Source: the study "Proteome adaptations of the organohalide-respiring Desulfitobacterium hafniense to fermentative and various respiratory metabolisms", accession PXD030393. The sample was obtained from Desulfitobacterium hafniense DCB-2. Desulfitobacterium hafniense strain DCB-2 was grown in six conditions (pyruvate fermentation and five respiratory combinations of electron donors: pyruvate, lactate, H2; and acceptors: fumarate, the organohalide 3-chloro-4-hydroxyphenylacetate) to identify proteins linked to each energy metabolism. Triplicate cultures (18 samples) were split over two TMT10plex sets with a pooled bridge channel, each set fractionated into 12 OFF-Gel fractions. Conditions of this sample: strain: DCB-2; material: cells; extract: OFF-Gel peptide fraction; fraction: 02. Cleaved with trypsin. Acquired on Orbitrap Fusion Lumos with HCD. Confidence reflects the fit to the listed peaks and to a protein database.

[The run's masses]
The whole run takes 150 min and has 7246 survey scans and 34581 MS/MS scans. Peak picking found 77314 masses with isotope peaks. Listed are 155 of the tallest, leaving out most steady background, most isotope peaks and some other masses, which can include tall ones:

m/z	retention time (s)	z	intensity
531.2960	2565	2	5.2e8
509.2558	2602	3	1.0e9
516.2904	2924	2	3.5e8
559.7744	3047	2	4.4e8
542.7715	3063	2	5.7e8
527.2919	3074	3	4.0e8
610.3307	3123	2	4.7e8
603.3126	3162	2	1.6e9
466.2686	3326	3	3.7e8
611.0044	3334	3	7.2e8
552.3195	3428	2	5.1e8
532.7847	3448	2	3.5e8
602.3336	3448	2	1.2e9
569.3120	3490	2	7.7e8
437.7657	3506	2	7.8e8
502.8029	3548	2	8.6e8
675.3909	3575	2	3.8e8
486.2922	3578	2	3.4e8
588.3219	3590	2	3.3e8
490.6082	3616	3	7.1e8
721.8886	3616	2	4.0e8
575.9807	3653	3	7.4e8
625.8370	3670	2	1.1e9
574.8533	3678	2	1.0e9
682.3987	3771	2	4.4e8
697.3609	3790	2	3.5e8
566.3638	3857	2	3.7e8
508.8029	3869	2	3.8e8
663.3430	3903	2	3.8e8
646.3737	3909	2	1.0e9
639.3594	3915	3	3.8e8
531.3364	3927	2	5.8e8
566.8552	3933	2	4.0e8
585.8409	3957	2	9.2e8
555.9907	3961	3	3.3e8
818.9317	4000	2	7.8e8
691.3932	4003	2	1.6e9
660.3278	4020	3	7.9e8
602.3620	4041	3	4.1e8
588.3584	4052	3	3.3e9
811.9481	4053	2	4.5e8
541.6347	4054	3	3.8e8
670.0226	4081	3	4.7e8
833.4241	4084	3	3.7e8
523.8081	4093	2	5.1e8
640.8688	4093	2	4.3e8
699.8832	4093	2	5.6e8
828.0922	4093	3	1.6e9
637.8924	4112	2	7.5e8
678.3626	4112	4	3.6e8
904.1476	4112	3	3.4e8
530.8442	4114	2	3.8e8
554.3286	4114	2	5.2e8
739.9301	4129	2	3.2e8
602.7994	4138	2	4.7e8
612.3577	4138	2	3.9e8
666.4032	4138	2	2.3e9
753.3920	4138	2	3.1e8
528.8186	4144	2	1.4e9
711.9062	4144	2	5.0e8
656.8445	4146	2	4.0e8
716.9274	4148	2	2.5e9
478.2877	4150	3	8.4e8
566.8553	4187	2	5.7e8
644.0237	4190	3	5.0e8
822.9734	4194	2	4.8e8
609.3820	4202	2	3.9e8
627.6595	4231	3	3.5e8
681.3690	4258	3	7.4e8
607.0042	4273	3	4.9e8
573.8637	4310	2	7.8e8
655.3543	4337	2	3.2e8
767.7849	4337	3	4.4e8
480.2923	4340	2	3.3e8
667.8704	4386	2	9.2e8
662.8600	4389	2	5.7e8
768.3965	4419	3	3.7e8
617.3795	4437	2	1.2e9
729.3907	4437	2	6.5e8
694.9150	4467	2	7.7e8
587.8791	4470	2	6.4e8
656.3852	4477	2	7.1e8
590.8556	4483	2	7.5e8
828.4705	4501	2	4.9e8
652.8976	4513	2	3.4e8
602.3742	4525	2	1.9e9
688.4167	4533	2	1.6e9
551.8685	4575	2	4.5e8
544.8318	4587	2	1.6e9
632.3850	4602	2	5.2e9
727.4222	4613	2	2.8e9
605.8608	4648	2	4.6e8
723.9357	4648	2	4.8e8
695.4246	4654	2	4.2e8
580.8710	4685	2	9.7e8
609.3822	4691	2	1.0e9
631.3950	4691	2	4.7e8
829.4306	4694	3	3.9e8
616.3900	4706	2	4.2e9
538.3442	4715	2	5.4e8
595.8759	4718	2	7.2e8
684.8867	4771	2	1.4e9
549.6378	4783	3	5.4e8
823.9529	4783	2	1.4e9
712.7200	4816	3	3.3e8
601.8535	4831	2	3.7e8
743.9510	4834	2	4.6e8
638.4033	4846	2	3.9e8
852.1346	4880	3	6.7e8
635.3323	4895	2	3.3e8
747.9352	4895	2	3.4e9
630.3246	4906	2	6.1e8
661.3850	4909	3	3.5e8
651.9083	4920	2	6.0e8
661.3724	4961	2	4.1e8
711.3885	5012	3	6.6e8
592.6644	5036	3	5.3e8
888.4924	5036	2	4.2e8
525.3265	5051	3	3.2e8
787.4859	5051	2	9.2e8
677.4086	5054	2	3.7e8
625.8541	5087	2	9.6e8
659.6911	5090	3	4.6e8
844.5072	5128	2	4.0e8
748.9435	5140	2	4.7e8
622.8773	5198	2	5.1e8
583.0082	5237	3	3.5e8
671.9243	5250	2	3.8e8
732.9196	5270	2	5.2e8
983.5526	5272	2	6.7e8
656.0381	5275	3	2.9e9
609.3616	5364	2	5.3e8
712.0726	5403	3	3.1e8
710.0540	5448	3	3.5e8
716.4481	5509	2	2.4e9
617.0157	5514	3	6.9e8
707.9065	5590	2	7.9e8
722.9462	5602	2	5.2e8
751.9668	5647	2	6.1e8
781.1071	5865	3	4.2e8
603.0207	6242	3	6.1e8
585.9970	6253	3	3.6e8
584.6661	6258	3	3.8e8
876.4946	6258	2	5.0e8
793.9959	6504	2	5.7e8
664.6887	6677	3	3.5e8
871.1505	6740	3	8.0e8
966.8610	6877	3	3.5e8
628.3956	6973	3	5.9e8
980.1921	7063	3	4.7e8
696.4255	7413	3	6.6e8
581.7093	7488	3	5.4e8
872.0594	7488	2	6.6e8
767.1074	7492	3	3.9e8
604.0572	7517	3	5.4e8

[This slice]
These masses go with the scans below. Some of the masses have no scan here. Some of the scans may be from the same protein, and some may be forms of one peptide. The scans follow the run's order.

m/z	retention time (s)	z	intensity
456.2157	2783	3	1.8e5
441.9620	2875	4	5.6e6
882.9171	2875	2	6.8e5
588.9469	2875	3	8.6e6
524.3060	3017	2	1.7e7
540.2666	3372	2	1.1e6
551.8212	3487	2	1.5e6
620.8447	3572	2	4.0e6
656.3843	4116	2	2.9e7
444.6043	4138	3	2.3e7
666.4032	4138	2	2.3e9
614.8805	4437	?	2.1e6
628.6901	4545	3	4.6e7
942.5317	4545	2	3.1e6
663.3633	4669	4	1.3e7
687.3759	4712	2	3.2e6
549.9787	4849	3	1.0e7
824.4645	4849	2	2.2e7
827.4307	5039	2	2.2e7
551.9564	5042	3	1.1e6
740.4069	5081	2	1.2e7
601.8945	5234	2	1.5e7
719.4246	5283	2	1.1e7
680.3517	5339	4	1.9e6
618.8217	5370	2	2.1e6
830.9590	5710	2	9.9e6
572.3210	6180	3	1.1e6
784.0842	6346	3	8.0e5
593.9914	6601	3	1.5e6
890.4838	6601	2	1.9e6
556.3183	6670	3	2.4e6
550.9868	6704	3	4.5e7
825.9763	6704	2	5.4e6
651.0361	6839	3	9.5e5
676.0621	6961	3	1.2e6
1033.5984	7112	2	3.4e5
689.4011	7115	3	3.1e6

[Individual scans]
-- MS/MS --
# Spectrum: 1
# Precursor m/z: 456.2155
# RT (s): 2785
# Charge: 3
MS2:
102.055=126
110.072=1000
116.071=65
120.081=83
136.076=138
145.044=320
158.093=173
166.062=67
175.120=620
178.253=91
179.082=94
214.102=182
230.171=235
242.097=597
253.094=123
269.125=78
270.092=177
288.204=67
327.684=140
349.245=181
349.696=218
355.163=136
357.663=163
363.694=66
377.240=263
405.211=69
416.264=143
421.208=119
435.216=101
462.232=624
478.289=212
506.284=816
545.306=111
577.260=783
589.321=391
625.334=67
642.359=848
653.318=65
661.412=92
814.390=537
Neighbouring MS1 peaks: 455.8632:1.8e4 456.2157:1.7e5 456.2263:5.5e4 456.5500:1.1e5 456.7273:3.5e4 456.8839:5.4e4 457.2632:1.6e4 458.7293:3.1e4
Peak identities: y1 at 175.120; y3 at 405.211; y4 at 462.232; y5 at 577.260; y6++ at 357.663; b1 at 377.240; b2 at 506.284; b3 at 653.318; y1-NH3 at 158.093; b3-CH4SO at 589.321; a1 at 349.245; a2 at 478.289; internal-HD at 253.094; imm. E at 102.055; imm. H at 110.072; imm. F at 120.081; tag ion at 230.171
Likeliest peptide: [+229.1629]-FEM[+15.9949]HDGTQ[+0.9840]R, probability 0.98
Source protein: Flagellar protein FlaG protein (Dhaf_4190, B8FTV5)

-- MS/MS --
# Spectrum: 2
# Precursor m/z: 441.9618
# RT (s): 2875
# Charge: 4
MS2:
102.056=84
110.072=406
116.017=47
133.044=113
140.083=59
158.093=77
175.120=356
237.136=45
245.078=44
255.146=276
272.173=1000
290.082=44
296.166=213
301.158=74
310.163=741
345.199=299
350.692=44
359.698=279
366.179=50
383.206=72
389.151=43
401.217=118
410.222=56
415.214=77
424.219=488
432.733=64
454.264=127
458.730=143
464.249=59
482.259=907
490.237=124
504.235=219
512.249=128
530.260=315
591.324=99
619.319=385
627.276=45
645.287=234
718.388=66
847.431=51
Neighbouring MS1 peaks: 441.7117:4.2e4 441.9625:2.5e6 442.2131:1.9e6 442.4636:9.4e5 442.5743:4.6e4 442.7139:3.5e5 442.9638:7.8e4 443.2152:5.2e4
Peak identities: y1 at 175.120; y2 at 272.173; y3 at 401.217; y4 at 530.260; y5 at 645.287; b1 at 345.199; b2 at 482.259; b3 at 619.319; b3++ at 310.163; b4 at 718.388; b4++ at 359.698; b5 at 847.431; b5++ at 424.219; b6++ at 504.235; y1-NH3 at 158.093; y2-NH3 at 255.146; y3-H2O at 383.206; y4-H2O at 512.249; y5-H2O at 627.276; b2-H2O at 464.249; b3-H2O++ at 301.158; b4-H2O++ at 350.692; b5-H2O++ at 415.214; a2 at 454.264; a3 at 591.324; internal-HV at 237.136; internal-DE at 245.078; internal-EC[+57.0215] at 290.082; internal-HVE at 366.179; internal-VEC[+57.0215] at 389.151; imm. E at 102.056; imm. H at 110.072; imm. C(cam) at 133.044
Likeliest peptide: [+229.1629]-DHHVEC[+57.0215]IDEEPR, probability 0.99
Source protein: Glyoxalase/bleomycin resistance protein/dioxygenase (Dhaf_1334, B8G272)

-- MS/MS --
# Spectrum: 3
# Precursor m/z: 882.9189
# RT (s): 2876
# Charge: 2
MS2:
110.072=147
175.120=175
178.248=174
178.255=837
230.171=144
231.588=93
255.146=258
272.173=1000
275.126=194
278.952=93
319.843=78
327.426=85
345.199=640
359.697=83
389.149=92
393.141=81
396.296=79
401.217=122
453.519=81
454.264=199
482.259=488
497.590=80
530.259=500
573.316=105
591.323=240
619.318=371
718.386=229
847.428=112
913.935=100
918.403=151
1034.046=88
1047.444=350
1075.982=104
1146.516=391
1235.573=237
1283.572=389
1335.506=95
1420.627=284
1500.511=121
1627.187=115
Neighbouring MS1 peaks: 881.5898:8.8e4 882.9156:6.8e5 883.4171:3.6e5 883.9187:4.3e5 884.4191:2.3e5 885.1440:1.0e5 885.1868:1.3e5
The same neutral mass as scan 2, in a different charge state and at about the same time. The peaks in common include scan 2's b2, b3, b4, b5, y1, y2, y3 and y4.
Peak identities: y1 at 175.120; y2 at 272.173; y3 at 401.217; y4 at 530.259; y7 at 918.403; y8 at 1047.444; y9 at 1146.516; y10 at 1283.572; y11 at 1420.627; b1 at 345.199; b2 at 482.259; b3 at 619.318; b4 at 718.386; b5 at 847.428; b8 at 1235.573; y2-NH3 at 255.146; a2 at 454.264; a3 at 591.323; internal-HH at 275.126; internal-VEC[+57.0215] at 389.149; imm. H at 110.072; tag ion at 230.171
Likeliest peptide: [+229.1629]-DHHVEC[+57.0215]IDEEPR, probability 0.99
Source protein: Glyoxalase/bleomycin resistance protein/dioxygenase (Dhaf_1334, B8G272)

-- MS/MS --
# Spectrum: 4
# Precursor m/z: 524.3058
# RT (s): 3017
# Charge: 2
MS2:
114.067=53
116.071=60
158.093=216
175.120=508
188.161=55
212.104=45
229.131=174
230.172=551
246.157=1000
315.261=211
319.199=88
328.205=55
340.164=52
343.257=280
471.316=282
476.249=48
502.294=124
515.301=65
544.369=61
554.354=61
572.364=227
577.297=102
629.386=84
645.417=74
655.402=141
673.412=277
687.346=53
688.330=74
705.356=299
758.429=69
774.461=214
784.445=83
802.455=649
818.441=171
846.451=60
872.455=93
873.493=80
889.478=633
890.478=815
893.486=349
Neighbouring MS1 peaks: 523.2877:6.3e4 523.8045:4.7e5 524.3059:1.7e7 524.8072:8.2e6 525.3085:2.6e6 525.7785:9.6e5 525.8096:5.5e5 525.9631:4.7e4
Peak identities: y1 at 175.120; y2 at 246.157; y4 at 476.249; y5 at 577.297; y6 at 705.356; b1 at 343.257; b2 at 471.316; b3 at 572.364; b4 at 673.412; b5 at 802.455; b6 at 873.493; y1-NH3 at 158.093; y2-NH3 at 229.131; y6-H2O at 687.346; y6-NH3 at 688.330; b3-H2O at 554.354; b4-H2O at 655.402; b5-H2O at 784.445; a1 at 315.261; a3 at 544.369; a4 at 645.417; a5 at 774.461; prec-H2O++ at 515.301; tag ion at 230.172
Likeliest peptide: [+229.1629]-IQTTEAR, probability 0.99
Source protein: Large ribosomal subunit protein bL17 (rplQ, B8G1Z5)

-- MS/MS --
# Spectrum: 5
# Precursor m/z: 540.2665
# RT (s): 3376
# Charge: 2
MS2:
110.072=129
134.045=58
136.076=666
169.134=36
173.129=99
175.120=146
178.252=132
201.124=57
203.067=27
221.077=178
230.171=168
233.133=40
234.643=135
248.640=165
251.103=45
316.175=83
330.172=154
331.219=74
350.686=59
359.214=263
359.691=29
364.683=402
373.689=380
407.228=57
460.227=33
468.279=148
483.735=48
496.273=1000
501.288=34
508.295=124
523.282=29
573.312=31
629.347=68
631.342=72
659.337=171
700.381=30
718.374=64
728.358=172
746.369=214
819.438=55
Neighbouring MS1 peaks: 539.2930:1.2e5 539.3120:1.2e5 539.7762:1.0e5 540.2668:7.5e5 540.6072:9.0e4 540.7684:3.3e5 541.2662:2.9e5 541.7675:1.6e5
Peak identities: y1 at 134.045; y2 at 221.077; b1 at 359.214; b2 at 496.273; b3 at 659.337; b4 at 746.369; b4++ at 373.689; y2-H2O at 203.067; b4-H2O at 728.358; b4-H2O++ at 364.683; a1 at 331.219; a2 at 468.279; a3 at 631.342; a4 at 718.374; internal-SI-CO at 173.129; internal-SI at 201.124; internal-YS at 251.103; imm. H at 110.072; imm. Y at 136.076; tag ion at 230.171
Likeliest peptide: [+229.1629]-EHYSISD, probability 0.85
Source protein: Transcriptional regulator, LysR family (Dhaf_0572, B8FUZ2)

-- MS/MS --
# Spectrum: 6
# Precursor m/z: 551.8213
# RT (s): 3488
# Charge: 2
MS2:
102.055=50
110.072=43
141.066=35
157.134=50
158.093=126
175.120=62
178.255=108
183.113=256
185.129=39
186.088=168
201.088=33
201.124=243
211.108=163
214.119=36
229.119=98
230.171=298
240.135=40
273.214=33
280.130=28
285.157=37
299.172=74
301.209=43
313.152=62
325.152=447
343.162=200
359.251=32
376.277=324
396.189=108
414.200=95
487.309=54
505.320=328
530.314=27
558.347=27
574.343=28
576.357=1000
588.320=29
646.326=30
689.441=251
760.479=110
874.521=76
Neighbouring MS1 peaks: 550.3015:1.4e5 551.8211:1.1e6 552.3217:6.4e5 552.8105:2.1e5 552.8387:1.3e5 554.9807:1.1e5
Peak identities: y1 at 376.277; y2 at 505.320; y3 at 576.357; y4 at 689.441; y5 at 760.479; y6 at 874.521; b2 at 229.119; b3 at 343.162; b4 at 414.200; y1-NH3 at 359.251; y2-H2O at 487.309; y3-H2O at 558.347; b2-H2O at 211.108; b3-H2O at 325.152; b4-H2O at 396.189; a1 at 102.055; a2 at 201.124; internal-AI-CO at 157.134; internal-NA-CO at 158.093; internal-AI at 185.129; internal-NA at 186.088; internal-AE at 201.088; internal-VN at 214.119; internal-VNA at 285.157; internal-NAI at 299.172; tag ion at 230.171
Likeliest peptide: EVNAIAEK[+229.1629], probability 0.99
Source protein: Large ribosomal subunit protein bL17 (rplQ, B8G1Z5)

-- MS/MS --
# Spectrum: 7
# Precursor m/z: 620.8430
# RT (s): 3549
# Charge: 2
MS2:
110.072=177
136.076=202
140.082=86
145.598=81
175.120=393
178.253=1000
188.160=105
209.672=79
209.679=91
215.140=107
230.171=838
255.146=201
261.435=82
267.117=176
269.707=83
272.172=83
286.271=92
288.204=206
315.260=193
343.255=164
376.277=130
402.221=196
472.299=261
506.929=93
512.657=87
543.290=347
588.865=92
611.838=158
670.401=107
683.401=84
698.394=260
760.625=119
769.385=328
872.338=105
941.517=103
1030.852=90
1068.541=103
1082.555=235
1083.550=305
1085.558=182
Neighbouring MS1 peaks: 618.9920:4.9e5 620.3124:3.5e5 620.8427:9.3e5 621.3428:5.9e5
Peak identities: y1 at 175.120; y2 at 272.172; y5 at 543.290; y7 at 769.385; b1 at 343.255; b2 at 472.299; b4 at 698.394; y2-NH3 at 255.146; a1 at 315.260; a4 at 670.401; prec-H2O++ at 611.838; tag ion at 230.171
Likeliest peptide: [+229.1629]-IEPEPSSPR, probability 0.75
Source protein: Stage 0 sporulation protein A homolog (Dhaf_3869, B8FS97), if the peptide is right

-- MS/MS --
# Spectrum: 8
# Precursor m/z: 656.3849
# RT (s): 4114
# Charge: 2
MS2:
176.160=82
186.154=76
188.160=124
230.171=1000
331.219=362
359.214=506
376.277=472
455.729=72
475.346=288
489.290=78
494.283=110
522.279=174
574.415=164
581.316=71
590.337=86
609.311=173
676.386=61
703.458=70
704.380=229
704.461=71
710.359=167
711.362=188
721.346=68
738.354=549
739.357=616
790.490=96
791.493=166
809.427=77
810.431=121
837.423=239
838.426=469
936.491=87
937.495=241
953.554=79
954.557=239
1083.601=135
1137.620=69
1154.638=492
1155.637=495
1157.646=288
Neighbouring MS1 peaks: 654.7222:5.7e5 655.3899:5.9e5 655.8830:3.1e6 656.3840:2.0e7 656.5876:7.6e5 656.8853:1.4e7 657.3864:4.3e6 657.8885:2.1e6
Peak identities: y1 at 376.277; y2 at 475.346; y3 at 574.415; y4 at 703.458; y5 at 790.490; y6 at 953.554; b1 at 359.214; b2 at 522.279; b3 at 609.311; b4 at 738.354; b5 at 837.423; b6 at 936.491; a1 at 331.219; a2 at 494.283; a3 at 581.316; a4 at 710.359; a5 at 809.427; tag ion at 230.171
Likeliest peptide: [+229.1629]-EYSEVVK[+229.1629], probability 0.99
Source protein: Peptide chain release factor 1 (prfA, B8FZ76)

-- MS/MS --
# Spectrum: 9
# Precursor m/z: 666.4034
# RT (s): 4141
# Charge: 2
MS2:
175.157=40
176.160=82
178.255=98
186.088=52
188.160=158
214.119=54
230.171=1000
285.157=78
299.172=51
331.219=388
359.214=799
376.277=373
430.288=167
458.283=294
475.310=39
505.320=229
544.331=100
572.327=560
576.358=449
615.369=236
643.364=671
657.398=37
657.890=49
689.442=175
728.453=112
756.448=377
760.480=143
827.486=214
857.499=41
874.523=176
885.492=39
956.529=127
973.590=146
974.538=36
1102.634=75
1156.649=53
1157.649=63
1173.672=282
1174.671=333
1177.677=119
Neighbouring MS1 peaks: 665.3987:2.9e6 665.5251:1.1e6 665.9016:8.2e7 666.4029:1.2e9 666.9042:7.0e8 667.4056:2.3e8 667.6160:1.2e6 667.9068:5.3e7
Compared with scan 6, the neutral mass is about 229.16 Da heavier. Recurring here: that scan's y1, y2, y3, y4, y5 and y6. Shifted by that mass: that scan's b2 to 458.283, b3 to 572.327, b4 to 643.364.
Peak identities: y1 at 376.277; y2 at 505.320; y3 at 576.358; y4 at 689.442; y5 at 760.480; y6 at 874.523; y7 at 973.590; b1 at 359.214; b2 at 458.283; b3 at 572.327; b4 at 643.364; b5 at 756.448; b6 at 827.486; b7 at 956.529; y6-NH3 at 857.499; a1 at 331.219; a2 at 430.288; a3 at 544.331; a4 at 615.369; a5 at 728.453; prec-H2O++ at 657.398; prec-NH3++ at 657.890; internal-NA at 186.088; internal-VN at 214.119; internal-VNA at 285.157; internal-NAI at 299.172; tag ion at 230.171
Likeliest peptide: [+229.1629]-EVNAIAEK[+229.1629], probability 0.99
Source protein: Large ribosomal subunit protein bL17 (rplQ, B8G1Z5)

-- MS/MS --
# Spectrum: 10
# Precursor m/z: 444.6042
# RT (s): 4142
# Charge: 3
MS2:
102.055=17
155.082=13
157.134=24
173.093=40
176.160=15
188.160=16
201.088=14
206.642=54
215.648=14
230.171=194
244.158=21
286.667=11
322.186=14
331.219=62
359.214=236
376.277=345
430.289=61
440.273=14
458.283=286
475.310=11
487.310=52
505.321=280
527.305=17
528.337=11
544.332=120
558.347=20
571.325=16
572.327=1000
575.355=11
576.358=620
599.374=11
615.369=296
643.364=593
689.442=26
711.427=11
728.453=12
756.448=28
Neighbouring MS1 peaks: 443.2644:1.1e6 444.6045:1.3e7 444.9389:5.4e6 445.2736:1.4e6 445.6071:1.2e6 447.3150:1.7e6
Same neutral mass as scan 9, in a different charge state and at about the same time. The peaks in common include that scan's b2, b3, b4, b5, y1, y2, y3 and y4.
Peak identities: y1 at 376.277; y2 at 505.321; y3 at 576.358; y4 at 689.442; b1 at 359.214; b2 at 458.283; b3 at 572.327; b4 at 643.364; b5 at 756.448; y2-H2O at 487.310; y2-H2O++ at 244.158; y3-H2O at 558.347; b2-H2O at 440.273; a1 at 331.219; a2 at 430.289; a3 at 544.332; a4 at 615.369; a5 at 728.453; internal-AE-CO at 173.093; internal-AE at 201.088; imm. E at 102.055; tag ion at 230.171
Likeliest peptide: [+229.1629]-EVNAIAEK[+229.1629], probability 0.99
Source protein: Large ribosomal subunit protein bL17 (rplQ, B8G1Z5)

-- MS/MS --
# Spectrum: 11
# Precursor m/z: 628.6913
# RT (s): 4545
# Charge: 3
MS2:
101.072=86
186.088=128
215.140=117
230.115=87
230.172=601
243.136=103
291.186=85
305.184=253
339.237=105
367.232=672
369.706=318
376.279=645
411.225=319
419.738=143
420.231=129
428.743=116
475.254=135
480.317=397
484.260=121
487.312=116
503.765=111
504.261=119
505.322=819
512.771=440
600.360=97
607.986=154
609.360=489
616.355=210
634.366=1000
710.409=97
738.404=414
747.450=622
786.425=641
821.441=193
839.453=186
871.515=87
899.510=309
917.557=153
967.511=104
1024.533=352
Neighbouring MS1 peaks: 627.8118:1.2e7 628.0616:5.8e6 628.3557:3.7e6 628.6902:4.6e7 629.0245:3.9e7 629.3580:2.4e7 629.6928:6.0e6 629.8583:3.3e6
Peak identities: y1 at 376.279; y2 at 505.322; y3 at 634.366; y4 at 747.450; y6 at 917.557; b1 at 367.232; b2 at 480.317; b3 at 609.360; b3++ at 305.184; b4 at 738.404; b4++ at 369.706; b5 at 839.453; b5++ at 420.231; b6 at 967.511; b6++ at 484.260; b7 at 1024.533; b7++ at 512.771; y2-H2O at 487.312; y3-H2O at 616.355; b5-H2O at 821.441; b5-H2O++ at 411.225; b6-H2O++ at 475.254; b7-H2O++ at 503.765; b7-NH3++ at 504.261; a1 at 339.237; a4 at 710.409; internal-QG at 186.088; internal-LE-CO at 215.140; internal-TQ at 230.115; internal-LE at 243.136; imm. Q at 101.072; tag ion at 230.172
Likeliest peptide: [+229.1629]-HLEETQGLLEEK[+229.1629], probability 0.99
Source protein: Peptide chain release factor 1 (prfA, B8FZ76)

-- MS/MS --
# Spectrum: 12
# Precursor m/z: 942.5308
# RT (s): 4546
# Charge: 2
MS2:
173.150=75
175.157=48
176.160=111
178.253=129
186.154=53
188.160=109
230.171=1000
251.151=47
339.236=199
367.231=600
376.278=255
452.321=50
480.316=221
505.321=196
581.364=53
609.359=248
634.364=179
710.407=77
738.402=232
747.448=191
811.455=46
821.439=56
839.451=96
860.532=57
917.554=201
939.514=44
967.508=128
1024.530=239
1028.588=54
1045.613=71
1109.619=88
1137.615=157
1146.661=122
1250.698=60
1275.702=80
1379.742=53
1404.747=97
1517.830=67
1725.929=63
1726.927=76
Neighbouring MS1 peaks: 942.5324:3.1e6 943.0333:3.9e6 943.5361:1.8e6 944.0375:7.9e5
Same neutral mass as scan 11, at another charge and at about the same time. Recurring here: that scan's b5, b6, b7, y1, y2, y3, y4 and y6.
Peak identities: y1 at 376.278; y2 at 505.321; y3 at 634.364; y4 at 747.448; y5 at 860.532; y6 at 917.554; y7 at 1045.613; y8 at 1146.661; y9 at 1275.702; y10 at 1404.747; y11 at 1517.830; b1 at 367.231; b2 at 480.316; b3 at 609.359; b4 at 738.402; b5 at 839.451; b6 at 967.508; b7 at 1024.530; b8 at 1137.615; b9 at 1250.698; b10 at 1379.742; y7-NH3 at 1028.588; b5-H2O at 821.439; a1 at 339.236; a2 at 452.321; a3 at 581.364; a4 at 710.407; a5 at 811.455; a6 at 939.514; a8 at 1109.619; tag ion at 230.171
Likeliest peptide: [+229.1629]-HLEETQGLLEEK[+229.1629], probability 0.99
Source protein: Peptide chain release factor 1 (prfA, B8FZ76)

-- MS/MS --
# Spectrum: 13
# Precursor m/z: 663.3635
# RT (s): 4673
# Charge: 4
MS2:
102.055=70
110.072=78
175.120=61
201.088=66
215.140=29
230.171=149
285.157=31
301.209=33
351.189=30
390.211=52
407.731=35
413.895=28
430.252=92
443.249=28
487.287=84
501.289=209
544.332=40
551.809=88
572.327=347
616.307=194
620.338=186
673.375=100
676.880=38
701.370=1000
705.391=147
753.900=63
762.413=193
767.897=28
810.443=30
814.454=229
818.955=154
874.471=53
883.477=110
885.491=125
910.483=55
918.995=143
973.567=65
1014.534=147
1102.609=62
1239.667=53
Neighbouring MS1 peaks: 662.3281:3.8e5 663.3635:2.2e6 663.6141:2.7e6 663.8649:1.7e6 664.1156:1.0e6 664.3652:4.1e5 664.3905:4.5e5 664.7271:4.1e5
Peak identities: y1 at 175.120; y3 at 390.211; y5 at 616.307; y6 at 973.567; y6++ at 487.287; y7 at 1102.609; y7++ at 551.809; y8 at 1239.667; y8++ at 620.338; y8+++ at 413.895; y9++ at 676.880; y10++ at 705.391; y11++ at 762.413; y12++ at 818.955; y13++ at 883.477; y14++ at 918.995; b1 at 301.209; b2 at 430.252; b3 at 501.289; b4 at 572.327; b5 at 701.370; b6 at 814.454; b7 at 885.491; b8 at 1014.534; y11-NH3++ at 753.900; y12-NH3++ at 810.443; y13-H2O++ at 874.471; y14-NH3++ at 910.483; a4 at 544.332; a5 at 673.375; internal-EA at 201.088; internal-LNG at 285.157; imm. E at 102.055; imm. H at 110.072; tag ion at 230.171
Likeliest peptide: [+229.1629]-AEAAEIAELNGLHEK[+229.1629]PETNR, probability 0.99
Source protein: Uncharacterized protein (Dhaf_0589, B8FV09)

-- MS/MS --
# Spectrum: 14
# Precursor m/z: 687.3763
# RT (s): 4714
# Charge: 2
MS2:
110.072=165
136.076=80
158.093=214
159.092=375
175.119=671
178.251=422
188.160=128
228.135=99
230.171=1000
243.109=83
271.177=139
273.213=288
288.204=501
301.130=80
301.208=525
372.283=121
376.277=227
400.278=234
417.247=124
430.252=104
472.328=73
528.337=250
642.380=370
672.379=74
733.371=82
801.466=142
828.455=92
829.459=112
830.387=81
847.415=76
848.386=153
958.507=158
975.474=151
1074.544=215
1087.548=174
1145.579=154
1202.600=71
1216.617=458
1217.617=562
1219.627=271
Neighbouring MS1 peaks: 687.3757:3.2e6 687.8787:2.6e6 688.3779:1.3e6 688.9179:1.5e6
Peak identities: y1 at 175.119; y2 at 288.204; y3 at 417.247; b1 at 301.208; b2 at 400.278; b3 at 528.337; b4 at 642.380; b5 at 828.455; y1-NH3 at 158.093; y2-NH3 at 271.177; a1 at 273.213; a2 at 372.283; internal-VQ at 228.135; internal-QN at 243.109; internal-NW at 301.130; imm. W at 159.092; tag ion at 230.171
Likeliest peptide: [+229.1629]-AVQNWEELR, probability 0.99
Source protein: Probable dual-specificity RNA methyltransferase RlmN (rlmN, B8FS78)

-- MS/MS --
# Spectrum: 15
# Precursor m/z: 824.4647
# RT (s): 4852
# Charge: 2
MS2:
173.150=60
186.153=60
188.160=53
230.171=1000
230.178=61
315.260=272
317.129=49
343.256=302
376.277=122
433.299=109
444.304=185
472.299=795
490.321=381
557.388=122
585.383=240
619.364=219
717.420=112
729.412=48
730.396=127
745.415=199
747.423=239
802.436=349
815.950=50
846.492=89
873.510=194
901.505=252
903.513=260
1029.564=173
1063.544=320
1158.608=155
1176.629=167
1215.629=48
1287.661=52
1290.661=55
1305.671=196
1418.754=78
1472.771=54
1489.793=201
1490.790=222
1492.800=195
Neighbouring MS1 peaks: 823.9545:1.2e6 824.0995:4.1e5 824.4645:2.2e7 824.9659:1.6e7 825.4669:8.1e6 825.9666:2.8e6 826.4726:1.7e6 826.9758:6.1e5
Peak identities: y1 at 376.277; y2 at 433.299; y3 at 490.321; y4 at 619.364; y5 at 747.423; y6 at 846.492; y7 at 903.513; y8 at 1063.544; y9 at 1176.629; y10 at 1305.671; b1 at 343.256; b2 at 472.299; b3 at 585.383; b4 at 745.415; b5 at 802.436; b6 at 901.505; b7 at 1029.564; b8 at 1158.608; b9 at 1215.629; y5-H2O at 729.412; y5-NH3 at 730.396; y10-H2O at 1287.661; a1 at 315.260; a2 at 444.304; a3 at 557.388; a4 at 717.420; a6 at 873.510; prec-NH3++ at 815.950; internal-C[+57.0215]GV at 317.129; tag ion at 230.171
Likeliest peptide: [+229.1629]-IEIC[+57.0215]GVQEGGK[+229.1629], probability 0.99
Source protein: Pyridoxamine 5'-phosphate oxidase-related FMN-binding (Dhaf_2119, B8FS17)

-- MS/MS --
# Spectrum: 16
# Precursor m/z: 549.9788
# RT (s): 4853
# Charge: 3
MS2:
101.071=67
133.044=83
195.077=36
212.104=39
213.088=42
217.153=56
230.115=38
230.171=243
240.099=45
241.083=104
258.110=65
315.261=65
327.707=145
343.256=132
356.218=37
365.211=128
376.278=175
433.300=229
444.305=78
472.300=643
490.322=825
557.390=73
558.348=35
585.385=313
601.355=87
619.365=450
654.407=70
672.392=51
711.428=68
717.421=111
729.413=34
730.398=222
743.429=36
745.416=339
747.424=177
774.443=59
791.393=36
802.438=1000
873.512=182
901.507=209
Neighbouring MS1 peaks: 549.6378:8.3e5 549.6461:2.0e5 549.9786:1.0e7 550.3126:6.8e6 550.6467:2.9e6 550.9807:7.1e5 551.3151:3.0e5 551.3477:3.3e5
The same neutral mass as scan 15, at another charge and at about the same time. The peaks in common include scan 15's b4, b5, b6, y1, y2, y3, y4 and y5.
Peak identities: y1 at 376.278; y2 at 433.300; y2++ at 217.153; y3 at 490.322; y4 at 619.365; y5 at 747.424; b1 at 343.256; b2 at 472.300; b3 at 585.385; b4 at 745.416; b5 at 802.438; b6 at 901.507; y4-H2O at 601.355; y5-H2O at 729.413; y5-NH3 at 730.398; y5-H2O++ at 365.211; a1 at 315.261; a2 at 444.305; a3 at 557.390; a4 at 717.421; a5 at 774.443; a6 at 873.512; internal-QE-CO at 230.115; internal-QE-H2O at 240.099; internal-QE at 258.110; imm. Q at 101.071; imm. C(cam) at 133.044; tag ion at 230.171
Likeliest peptide: [+229.1629]-IEIC[+57.0215]GVQEGGK[+229.1629], probability 0.99
Source protein: Pyridoxamine 5'-phosphate oxidase-related FMN-binding (Dhaf_2119, B8FS17)

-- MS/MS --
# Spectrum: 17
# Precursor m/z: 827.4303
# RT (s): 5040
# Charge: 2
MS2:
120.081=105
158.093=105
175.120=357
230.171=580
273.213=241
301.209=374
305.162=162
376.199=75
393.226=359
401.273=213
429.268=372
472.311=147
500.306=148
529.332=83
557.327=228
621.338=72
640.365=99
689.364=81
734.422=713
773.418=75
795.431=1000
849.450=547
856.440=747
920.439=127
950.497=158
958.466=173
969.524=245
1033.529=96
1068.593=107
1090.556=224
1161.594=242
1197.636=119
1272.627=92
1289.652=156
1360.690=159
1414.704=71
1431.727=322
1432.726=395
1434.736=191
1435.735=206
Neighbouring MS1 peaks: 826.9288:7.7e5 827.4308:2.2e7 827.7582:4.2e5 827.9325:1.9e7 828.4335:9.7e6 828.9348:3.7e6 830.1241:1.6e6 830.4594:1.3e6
Peak identities: y1 at 175.120; y3 at 393.226; y5 at 621.338; y6 at 734.422; y7 at 849.450; y8 at 950.497; b1 at 301.209; b2 at 429.268; b3 at 500.306; b4 at 557.327; b7 at 920.439; b8 at 1033.529; y1-NH3 at 158.093; y2-NH3 at 305.162; y3-NH3 at 376.199; y10-CH4SO at 1090.556; y11-CH4SO at 1161.594; y12-CH4SO at 1289.652; b5-CH4SO at 640.365; b7-CH4SO at 856.440; b8-CH4SO at 969.524; b9-CH4SO at 1068.593; b10-CH4SO at 1197.636; a1 at 273.213; a2 at 401.273; a3 at 472.311; a4 at 529.332; prec-CH4SO++ at 795.431; imm. F at 120.081; tag ion at 230.171
Likeliest peptide: [+229.1629]-AQAGM[+15.9949]TDIVEAFR, probability 0.99
Source protein: Peptide chain release factor 1 (prfA, B8FZ76)

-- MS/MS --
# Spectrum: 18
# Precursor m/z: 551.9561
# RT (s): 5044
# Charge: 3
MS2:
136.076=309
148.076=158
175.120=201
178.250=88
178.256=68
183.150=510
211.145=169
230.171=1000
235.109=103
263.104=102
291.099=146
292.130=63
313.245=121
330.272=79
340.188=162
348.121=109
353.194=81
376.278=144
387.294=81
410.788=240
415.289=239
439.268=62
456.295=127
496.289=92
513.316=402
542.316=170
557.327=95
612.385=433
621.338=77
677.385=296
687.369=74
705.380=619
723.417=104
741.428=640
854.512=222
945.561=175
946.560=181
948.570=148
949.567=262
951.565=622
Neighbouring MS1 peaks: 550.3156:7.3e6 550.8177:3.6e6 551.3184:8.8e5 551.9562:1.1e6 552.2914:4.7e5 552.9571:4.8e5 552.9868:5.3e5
The same neutral mass as scan 17, in a different charge state and at about the same time. The peaks in common include scan 17's b4, y1 and y5.
Peak identities: y1 at 175.120; y5 at 621.338; b4 at 557.327; tag ion at 230.171
Likeliest peptide: [+229.1629]-AQAGM[+15.9949]TDIVEAFR, probability 0.90
Source protein: Peptide chain release factor 1 (prfA, B8FZ76)

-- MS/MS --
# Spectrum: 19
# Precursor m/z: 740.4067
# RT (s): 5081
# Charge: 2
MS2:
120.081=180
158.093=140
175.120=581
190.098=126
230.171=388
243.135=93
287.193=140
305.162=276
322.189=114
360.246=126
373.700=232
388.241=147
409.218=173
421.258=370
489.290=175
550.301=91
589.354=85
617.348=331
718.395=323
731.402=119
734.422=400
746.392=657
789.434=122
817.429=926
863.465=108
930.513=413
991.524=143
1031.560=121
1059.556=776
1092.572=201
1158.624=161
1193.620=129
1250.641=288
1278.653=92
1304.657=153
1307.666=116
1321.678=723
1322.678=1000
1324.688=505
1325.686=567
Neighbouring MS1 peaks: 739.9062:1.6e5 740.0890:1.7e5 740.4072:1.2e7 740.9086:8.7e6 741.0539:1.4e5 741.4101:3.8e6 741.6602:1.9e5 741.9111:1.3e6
Peak identities: y1 at 175.120; y2 at 322.189; y3 at 421.258; y4 at 550.301; y6 at 734.422; y7 at 863.465; y8 at 991.524; y9 at 1092.572; y10 at 1193.620; b1 at 287.193; b2 at 388.241; b3 at 489.290; b4 at 617.348; b5 at 746.392; b6 at 817.429; b7 at 930.513; b8 at 1059.556; b9 at 1158.624; y1-NH3 at 158.093; y2-NH3 at 305.162; a2 at 360.246; a4 at 589.354; a5 at 718.395; a6 at 789.434; a8 at 1031.560; prec-H2O++ at 731.402; internal-LE at 243.135; imm. F at 120.081; tag ion at 230.171
Likeliest peptide: [+229.1629]-GTTQEALEVFR, probability 0.99
Source protein: Pyrroline-5-carboxylate reductase (proC, B8FUB4)

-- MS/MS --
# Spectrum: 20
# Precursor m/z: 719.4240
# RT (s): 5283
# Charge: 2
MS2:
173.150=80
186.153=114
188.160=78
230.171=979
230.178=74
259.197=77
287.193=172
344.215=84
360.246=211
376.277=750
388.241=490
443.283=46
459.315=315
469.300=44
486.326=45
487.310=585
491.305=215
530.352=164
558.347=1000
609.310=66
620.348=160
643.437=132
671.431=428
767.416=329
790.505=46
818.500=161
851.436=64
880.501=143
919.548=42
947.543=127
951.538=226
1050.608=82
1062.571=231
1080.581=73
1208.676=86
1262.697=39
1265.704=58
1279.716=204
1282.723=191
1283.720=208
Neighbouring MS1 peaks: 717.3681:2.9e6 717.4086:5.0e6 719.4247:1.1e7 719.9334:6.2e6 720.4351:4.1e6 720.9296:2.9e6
Peak identities: y1 at 376.277; y2 at 491.305; y3 at 620.348; y4 at 767.416; y5 at 880.501; y6 at 951.538; y7 at 1050.608; b1 at 287.193; b2 at 388.241; b3 at 487.310; b4 at 558.347; b5 at 671.431; b6 at 818.500; b7 at 947.543; b8 at 1062.571; b3-H2O at 469.300; a1 at 259.197; a2 at 360.246; a3 at 459.315; a4 at 530.352; a5 at 643.437; a6 at 790.505; a7 at 919.548; tag ion at 230.171
Likeliest peptide: [+229.1629]-GTVAIFEDK[+229.1629], probability 0.99
Source protein: Pyridoxamine 5'-phosphate oxidase-related FMN-binding (Dhaf_2119, B8FS17)

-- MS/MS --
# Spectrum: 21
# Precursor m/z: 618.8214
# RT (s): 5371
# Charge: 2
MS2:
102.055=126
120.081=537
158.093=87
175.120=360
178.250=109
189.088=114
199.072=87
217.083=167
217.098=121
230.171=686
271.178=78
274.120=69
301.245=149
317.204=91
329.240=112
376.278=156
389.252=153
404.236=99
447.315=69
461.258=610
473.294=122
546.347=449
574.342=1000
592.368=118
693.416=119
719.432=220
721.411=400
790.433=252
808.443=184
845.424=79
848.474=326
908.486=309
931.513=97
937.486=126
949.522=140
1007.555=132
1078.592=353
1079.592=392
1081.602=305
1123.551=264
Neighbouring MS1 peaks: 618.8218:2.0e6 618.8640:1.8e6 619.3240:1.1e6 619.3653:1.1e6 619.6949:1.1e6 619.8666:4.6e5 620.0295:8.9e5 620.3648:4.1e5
Peak identities: -
Likeliest peptide: no peptide assigned

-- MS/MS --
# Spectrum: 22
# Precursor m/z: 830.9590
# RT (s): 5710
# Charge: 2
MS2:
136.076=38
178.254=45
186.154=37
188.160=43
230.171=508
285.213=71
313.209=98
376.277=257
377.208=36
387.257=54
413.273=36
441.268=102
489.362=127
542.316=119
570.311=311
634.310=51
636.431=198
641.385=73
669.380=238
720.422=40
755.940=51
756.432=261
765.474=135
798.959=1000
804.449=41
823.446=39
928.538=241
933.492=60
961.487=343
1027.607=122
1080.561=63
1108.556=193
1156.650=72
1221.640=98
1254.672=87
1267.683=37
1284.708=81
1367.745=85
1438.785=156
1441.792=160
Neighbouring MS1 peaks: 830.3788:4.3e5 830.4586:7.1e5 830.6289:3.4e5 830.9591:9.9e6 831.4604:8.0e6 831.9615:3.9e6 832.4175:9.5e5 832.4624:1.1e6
Peak identities: y1 at 376.277; y2 at 489.362; y3 at 636.431; y4 at 765.474; y5 at 928.538; y6 at 1027.607; y7 at 1156.650; y8 at 1284.708; b1 at 377.208; b3 at 634.310; y7-NH3++ at 570.311; y8-NH3 at 1267.683; b2-CH4SO at 441.268; b4-CH4SO at 669.380; b6-CH4SO at 961.487; b7-CH4SO at 1108.556; b8-CH4SO at 1221.640; prec-CH4SO++ at 798.959; imm. Y at 136.076; tag ion at 230.171
Likeliest peptide: [+229.1629]-M[+15.9949]QEVYEFLK[+229.1629], probability 0.99
Source protein: Pyridoxamine 5'-phosphate oxidase-related FMN-binding (Dhaf_2119, B8FS17)

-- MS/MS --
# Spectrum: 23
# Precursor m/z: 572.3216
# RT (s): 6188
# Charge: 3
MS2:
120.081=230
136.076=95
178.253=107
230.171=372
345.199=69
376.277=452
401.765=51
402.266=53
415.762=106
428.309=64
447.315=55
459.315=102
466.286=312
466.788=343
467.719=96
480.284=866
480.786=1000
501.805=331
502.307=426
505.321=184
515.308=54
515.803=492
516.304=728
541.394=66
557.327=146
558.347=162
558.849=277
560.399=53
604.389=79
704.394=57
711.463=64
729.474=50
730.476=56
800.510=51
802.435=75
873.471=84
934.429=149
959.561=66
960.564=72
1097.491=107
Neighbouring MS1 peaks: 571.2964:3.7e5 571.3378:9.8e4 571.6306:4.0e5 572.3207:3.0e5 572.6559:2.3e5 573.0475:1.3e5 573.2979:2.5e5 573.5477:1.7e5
Peak identities: -
Likeliest peptide: none found

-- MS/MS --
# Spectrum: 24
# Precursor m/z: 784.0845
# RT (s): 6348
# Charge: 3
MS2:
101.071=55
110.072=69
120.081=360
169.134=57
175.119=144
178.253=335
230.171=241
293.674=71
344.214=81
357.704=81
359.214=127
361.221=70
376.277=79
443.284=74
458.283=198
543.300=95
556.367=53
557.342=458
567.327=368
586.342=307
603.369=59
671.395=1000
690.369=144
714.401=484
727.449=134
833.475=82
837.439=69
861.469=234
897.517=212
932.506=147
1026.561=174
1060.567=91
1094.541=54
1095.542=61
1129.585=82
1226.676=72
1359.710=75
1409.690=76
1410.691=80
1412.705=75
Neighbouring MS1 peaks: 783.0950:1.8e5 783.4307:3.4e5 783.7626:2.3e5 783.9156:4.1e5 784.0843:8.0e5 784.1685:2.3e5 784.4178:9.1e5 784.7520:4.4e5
Peak identities: y1 at 175.119; y3 at 361.221; y5 at 557.342; y7 at 727.449; b1 at 359.214; b2 at 458.283; b3 at 586.342; b4 at 714.401; b5 at 861.469; b6 at 932.506; b7 at 1060.567; y9-CH4SO at 897.517; y10-CH4SO at 1026.561; y12-CH4SO at 1226.676; b8-H2O at 1129.585; a5 at 833.475; imm. Q at 101.071; imm. F at 120.081; tag ion at 230.171
Likeliest peptide: [+229.1629]-EVQQFAQSLESM[+15.9949]GIPVSVR, probability 0.99
Source protein: Probable dual-specificity RNA methyltransferase RlmN (rlmN, B8FS78)

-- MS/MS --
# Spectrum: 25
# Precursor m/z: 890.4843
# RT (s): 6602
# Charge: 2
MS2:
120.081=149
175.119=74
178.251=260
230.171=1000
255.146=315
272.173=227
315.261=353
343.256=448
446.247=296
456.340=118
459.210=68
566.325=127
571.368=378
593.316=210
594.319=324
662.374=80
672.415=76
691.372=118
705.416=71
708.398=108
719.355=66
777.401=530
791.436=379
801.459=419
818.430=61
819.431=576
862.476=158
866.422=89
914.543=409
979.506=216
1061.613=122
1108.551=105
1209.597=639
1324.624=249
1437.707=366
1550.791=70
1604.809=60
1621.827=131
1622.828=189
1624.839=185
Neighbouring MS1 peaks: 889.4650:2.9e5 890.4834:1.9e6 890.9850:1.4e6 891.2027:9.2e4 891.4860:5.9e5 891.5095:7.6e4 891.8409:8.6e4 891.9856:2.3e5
Peak identities: y1 at 175.119; y2 at 272.173; y6 at 719.355; y7 at 866.422; y8 at 979.506; y9 at 1108.551; y10 at 1209.597; y11 at 1324.624; y12 at 1437.707; b1 at 343.256; b2 at 456.340; b3 at 571.368; b4 at 672.415; b5 at 801.459; b6 at 914.543; b7 at 1061.613; y2-NH3 at 255.146; a1 at 315.261; internal-IDTE at 459.210; imm. F at 120.081; tag ion at 230.171
Likeliest peptide: [+229.1629]-IIDTELFSC[+57.0215]SLPR, probability 0.99
Source protein: Uncharacterized protein (Dhaf_0589, B8FV09)

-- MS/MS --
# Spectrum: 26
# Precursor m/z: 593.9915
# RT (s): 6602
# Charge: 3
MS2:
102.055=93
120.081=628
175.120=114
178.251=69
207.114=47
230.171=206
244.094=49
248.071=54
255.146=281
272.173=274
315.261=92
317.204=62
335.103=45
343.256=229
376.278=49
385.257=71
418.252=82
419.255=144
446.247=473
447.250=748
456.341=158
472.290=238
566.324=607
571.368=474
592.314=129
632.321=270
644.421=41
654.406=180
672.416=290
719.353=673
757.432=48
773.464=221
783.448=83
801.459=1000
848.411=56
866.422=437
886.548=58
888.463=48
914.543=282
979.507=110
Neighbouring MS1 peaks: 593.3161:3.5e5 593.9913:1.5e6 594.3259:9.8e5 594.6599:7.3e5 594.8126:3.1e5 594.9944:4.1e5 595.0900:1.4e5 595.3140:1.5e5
Same neutral mass as scan 25, at another charge and at about the same time. Shared peaks include scan 25's b4, b5, b6, y1, y2, y6, y7 and y8.
Peak identities: y1 at 175.120; y2 at 272.173; y3 at 385.257; y4 at 472.290; y5 at 632.321; y6 at 719.353; y7 at 866.422; y8 at 979.507; b1 at 343.256; b2 at 456.341; b3 at 571.368; b4 at 672.416; b5 at 801.459; b6 at 914.543; y2-NH3 at 255.146; y7-H2O at 848.411; b4-H2O at 654.406; b5-H2O at 783.448; a1 at 315.261; a4 at 644.421; a5 at 773.464; a6 at 886.548; internal-SC[+57.0215] at 248.071; internal-SC[+57.0215]S at 335.103; imm. E at 102.055; imm. F at 120.081; tag ion at 230.171
Likeliest peptide: [+229.1629]-IIDTELFSC[+57.0215]SLPR, probability 0.99
Source protein: Uncharacterized protein (Dhaf_0589, B8FV09)

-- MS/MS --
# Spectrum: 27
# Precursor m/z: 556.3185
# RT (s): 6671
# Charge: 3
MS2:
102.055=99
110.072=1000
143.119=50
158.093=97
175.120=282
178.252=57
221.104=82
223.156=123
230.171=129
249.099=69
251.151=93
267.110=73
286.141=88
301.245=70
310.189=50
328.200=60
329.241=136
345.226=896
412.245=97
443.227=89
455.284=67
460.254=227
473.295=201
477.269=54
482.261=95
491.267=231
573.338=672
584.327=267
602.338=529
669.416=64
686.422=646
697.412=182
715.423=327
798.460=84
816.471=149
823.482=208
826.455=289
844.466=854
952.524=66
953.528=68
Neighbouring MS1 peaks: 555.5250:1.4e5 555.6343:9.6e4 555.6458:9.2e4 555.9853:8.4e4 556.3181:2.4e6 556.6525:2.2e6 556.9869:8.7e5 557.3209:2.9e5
Peak identities: -
Likeliest peptide: no reliable match

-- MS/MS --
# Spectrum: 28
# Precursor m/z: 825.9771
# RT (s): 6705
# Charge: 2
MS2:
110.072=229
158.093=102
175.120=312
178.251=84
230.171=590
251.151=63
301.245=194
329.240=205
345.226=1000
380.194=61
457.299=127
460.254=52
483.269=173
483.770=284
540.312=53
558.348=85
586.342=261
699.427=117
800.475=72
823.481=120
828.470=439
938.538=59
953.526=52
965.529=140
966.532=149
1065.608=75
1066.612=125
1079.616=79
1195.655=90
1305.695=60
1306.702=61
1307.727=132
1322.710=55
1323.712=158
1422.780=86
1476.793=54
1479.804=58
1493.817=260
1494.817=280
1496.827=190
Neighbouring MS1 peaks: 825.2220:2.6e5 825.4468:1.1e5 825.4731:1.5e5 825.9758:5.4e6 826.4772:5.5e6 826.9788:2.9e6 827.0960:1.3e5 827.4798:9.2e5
Peak identities: y1 at 175.120; y3 at 345.226; y4 at 460.254; y7 at 823.481; y9 at 1065.608; y11 at 1322.710; b1 at 329.240; b2 at 457.299; b3 at 586.342; b4 at 699.427; b5 at 828.470; b6 at 965.529; b6++ at 483.269; y1-NH3 at 158.093; y11-NH3 at 1305.695; a1 at 301.245; a3 at 558.348; a5 at 800.475; internal-HL at 251.151; internal-LEH at 380.194; imm. H at 110.072; tag ion at 230.171; b6 isotope at 966.532; y11-NH3 isotope at 1306.702
Likeliest peptide: [+229.1629]-VQELEHLIDGLR, probability 0.99
Source protein: Uncharacterized protein (Dhaf_2990, B8FYU0)

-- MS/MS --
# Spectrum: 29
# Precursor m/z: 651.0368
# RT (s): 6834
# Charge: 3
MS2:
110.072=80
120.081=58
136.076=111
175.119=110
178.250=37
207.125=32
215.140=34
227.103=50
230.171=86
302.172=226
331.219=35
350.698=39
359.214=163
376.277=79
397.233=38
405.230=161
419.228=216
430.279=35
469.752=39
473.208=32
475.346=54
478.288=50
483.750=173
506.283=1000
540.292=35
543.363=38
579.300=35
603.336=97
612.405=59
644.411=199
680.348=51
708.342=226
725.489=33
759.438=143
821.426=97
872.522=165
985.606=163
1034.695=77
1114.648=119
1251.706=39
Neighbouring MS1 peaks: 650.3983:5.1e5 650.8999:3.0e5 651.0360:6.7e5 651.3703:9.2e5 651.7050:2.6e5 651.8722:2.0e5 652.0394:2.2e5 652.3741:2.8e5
Peak identities: y1 at 175.119; y4 at 430.279; y5 at 543.363; y6 at 644.411; y7 at 759.438; y8 at 872.522; y9 at 985.606; y10 at 1114.648; y11 at 1251.706; b1 at 359.214; b2 at 506.283; b3 at 603.336; b5++ at 419.228; b6++ at 483.750; b7++ at 540.292; a1 at 331.219; a2 at 478.288; internal-TL at 215.140; imm. H at 110.072; imm. F at 120.081; tag ion at 230.171
Likeliest peptide: [+229.1629]-EFPPHELLDTLAAIR, probability 0.99
Source protein: Flagellar protein FlaG protein (Dhaf_4190, B8FTV5)

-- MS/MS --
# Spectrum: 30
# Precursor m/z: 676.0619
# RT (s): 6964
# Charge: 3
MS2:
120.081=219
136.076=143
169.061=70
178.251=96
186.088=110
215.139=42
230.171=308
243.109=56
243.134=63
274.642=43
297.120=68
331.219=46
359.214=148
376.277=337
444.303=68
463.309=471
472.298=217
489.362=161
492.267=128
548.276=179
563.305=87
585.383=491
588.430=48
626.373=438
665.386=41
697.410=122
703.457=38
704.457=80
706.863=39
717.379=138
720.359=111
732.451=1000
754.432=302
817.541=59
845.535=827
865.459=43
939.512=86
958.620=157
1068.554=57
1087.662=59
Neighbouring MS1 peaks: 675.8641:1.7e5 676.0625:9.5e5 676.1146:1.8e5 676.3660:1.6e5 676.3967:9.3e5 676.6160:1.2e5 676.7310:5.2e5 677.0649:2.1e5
Peak identities: y1 at 376.277; y2 at 463.309; y3 at 626.373; y4 at 697.410; y5 at 754.432; y7 at 939.512; y8 at 1068.554; b1 at 359.214; b2 at 472.298; b3 at 585.383; b4 at 732.451; b5 at 845.535; b6 at 958.620; b7 at 1087.662; y6-NH3 at 865.459; a1 at 331.219; a2 at 444.303; a4 at 704.457; a5 at 817.541; internal-GQ at 186.088; internal-IE-CO at 215.139; internal-GQG at 243.109; internal-IE at 243.134; imm. F at 120.081; imm. Y at 136.076; tag ion at 230.171
Likeliest peptide: [+229.1629]-EIIFLIEGQGAYSK[+229.1629], probability 0.99
Source protein: Peptide chain release factor 1 (prfA, B8FZ76)

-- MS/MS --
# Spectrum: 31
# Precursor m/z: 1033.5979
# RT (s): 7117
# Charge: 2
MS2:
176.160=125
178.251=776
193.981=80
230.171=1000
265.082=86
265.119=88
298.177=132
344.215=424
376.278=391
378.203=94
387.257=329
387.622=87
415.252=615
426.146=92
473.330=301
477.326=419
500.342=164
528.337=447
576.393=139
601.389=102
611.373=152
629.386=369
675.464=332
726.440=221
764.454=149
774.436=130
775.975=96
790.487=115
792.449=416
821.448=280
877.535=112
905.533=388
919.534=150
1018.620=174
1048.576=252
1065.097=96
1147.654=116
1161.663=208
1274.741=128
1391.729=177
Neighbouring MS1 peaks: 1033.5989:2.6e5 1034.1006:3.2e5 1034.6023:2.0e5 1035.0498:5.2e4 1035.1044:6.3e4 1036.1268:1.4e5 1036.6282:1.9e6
Peak identities: y1 at 376.278; y2 at 477.326; y3 at 576.393; y4 at 675.464; y5 at 790.487; y6 at 919.534; y7 at 1048.576; y8 at 1161.663; y9 at 1274.741; b1 at 344.215; b2 at 415.252; b3 at 528.337; b4 at 629.386; b5 at 792.449; b6 at 905.533; b7 at 1018.620; b8 at 1147.654; b10 at 1391.729; b4-H2O at 611.373; b5-H2O at 774.436; a2 at 387.257; a3 at 500.342; a4 at 601.389; a5 at 764.454; a6 at 877.535; internal-TY at 265.119; internal-LTY at 378.203; tag ion at 230.171
Likeliest peptide: [+229.1629]-NALTYLLEEDVVTK[+229.1629], probability 0.99
Source protein: Large ribosomal subunit protein bL17 (rplQ, B8G1Z5)

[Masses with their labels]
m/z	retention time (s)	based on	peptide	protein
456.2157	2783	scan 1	[+229.1629]-FEM[+15.9949]HDGTQ[+0.9840]R	Flagellar protein FlaG protein (B8FTV5)
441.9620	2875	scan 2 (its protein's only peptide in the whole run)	[+229.1629]-DHHVEC[+57.0215]IDEEPR	Glyoxalase/bleomycin resistance protein/dioxygenase (B8G272) (rests on one peptide)
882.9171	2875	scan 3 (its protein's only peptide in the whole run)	[+229.1629]-DHHVEC[+57.0215]IDEEPR	Glyoxalase/bleomycin resistance protein/dioxygenase (B8G272) (rests on one peptide)
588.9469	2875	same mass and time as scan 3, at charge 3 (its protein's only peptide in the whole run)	[+229.1629]-DHHVEC[+57.0215]IDEEPR	Glyoxalase/bleomycin resistance protein/dioxygenase (B8G272) (rests on one peptide)
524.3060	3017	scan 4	[+229.1629]-IQTTEAR	rplQ
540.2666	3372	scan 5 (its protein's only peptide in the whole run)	[+229.1629]-EHYSISD	Transcriptional regulator, LysR family (B8FUZ2) (rests on one peptide)
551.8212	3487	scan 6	EVNAIAEK[+229.1629]	rplQ
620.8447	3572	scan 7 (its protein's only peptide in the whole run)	[+229.1629]-IEPEPSSPR (uncertain)	Stage 0 sporulation protein A homolog (B8FS97), if the peptide is right (rests on one peptide)
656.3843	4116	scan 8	[+229.1629]-EYSEVVK[+229.1629]	prfA
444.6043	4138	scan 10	[+229.1629]-EVNAIAEK[+229.1629]	rplQ
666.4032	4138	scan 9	[+229.1629]-EVNAIAEK[+229.1629]	rplQ
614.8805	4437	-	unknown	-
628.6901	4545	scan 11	[+229.1629]-HLEETQGLLEEK[+229.1629]	prfA
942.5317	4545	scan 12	[+229.1629]-HLEETQGLLEEK[+229.1629]	prfA
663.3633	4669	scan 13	[+229.1629]-AEAAEIAELNGLHEK[+229.1629]PETNR	Uncharacterized protein (B8FV09)
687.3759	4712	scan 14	[+229.1629]-AVQNWEELR	rlmN
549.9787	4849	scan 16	[+229.1629]-IEIC[+57.0215]GVQEGGK[+229.1629]	Pyridoxamine 5'-phosphate oxidase-related FMN-binding (B8FS17)
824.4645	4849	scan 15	[+229.1629]-IEIC[+57.0215]GVQEGGK[+229.1629]	Pyridoxamine 5'-phosphate oxidase-related FMN-binding (B8FS17)
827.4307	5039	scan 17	[+229.1629]-AQAGM[+15.9949]TDIVEAFR	prfA
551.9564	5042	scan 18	[+229.1629]-AQAGM[+15.9949]TDIVEAFR	prfA
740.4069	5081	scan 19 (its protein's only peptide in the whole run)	[+229.1629]-GTTQEALEVFR	proC (rests on one peptide)
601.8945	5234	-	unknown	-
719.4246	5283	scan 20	[+229.1629]-GTVAIFEDK[+229.1629]	Pyridoxamine 5'-phosphate oxidase-related FMN-binding (B8FS17)
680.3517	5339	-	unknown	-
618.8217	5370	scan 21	unknown	-
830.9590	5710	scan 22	[+229.1629]-M[+15.9949]QEVYEFLK[+229.1629]	Pyridoxamine 5'-phosphate oxidase-related FMN-binding (B8FS17)
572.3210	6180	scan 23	unknown	-
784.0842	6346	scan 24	[+229.1629]-EVQQFAQSLESM[+15.9949]GIPVSVR	rlmN
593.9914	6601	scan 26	[+229.1629]-IIDTELFSC[+57.0215]SLPR	Uncharacterized protein (B8FV09)
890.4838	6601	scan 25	[+229.1629]-IIDTELFSC[+57.0215]SLPR	Uncharacterized protein (B8FV09)
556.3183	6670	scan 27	unknown	-
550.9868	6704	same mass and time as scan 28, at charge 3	[+229.1629]-VQELEHLIDGLR	Uncharacterized protein (B8FYU0)
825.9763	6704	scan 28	[+229.1629]-VQELEHLIDGLR	Uncharacterized protein (B8FYU0)
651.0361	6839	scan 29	[+229.1629]-EFPPHELLDTLAAIR	Flagellar protein FlaG protein (B8FTV5)
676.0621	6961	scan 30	[+229.1629]-EIIFLIEGQGAYSK[+229.1629]	prfA
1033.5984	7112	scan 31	[+229.1629]-NALTYLLEEDVVTK[+229.1629]	rplQ
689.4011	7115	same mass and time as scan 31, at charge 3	[+229.1629]-NALTYLLEEDVVTK[+229.1629]	rplQ

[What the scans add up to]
- Scans 1 and 29: 2 peptides of Flagellar protein FlaG protein (Dhaf_4190, B8FTV5). These scans cover residues 85-93 and 109-123 of its 134 residues.
- Scans 4, 6, 9, 10 and 31: 3 peptides of Large ribosomal subunit protein bL17 (rplQ, B8G1Z5). These scans cover residues 30-36, 39-46 and 61-74 of its 112 residues.
- Scans 8, 11, 12, 17, 18 and 30: 4 peptides of Peptide chain release factor 1 (prfA, B8FZ76). These scans cover residues 37-68 and 160-173 of its 355 residues.
- Scans 13, 25 and 26: 2 peptides of Uncharacterized protein (Dhaf_0589, B8FV09). These scans cover residues 57-76 and 328-340 of its 347 residues.
- Scans 14 and 24: 2 peptides of Probable dual-specificity RNA methyltransferase RlmN (rlmN, B8FS78). These scans cover residues 42-50 and 316-334 of its 357 residues.
- Scans 15, 16, 20 and 22: 3 peptides of Pyridoxamine 5'-phosphate oxidase-related FMN-binding (Dhaf_2119, B8FS17). These scans cover residues 1-9, 30-38 and 59-69 of its 131 residues.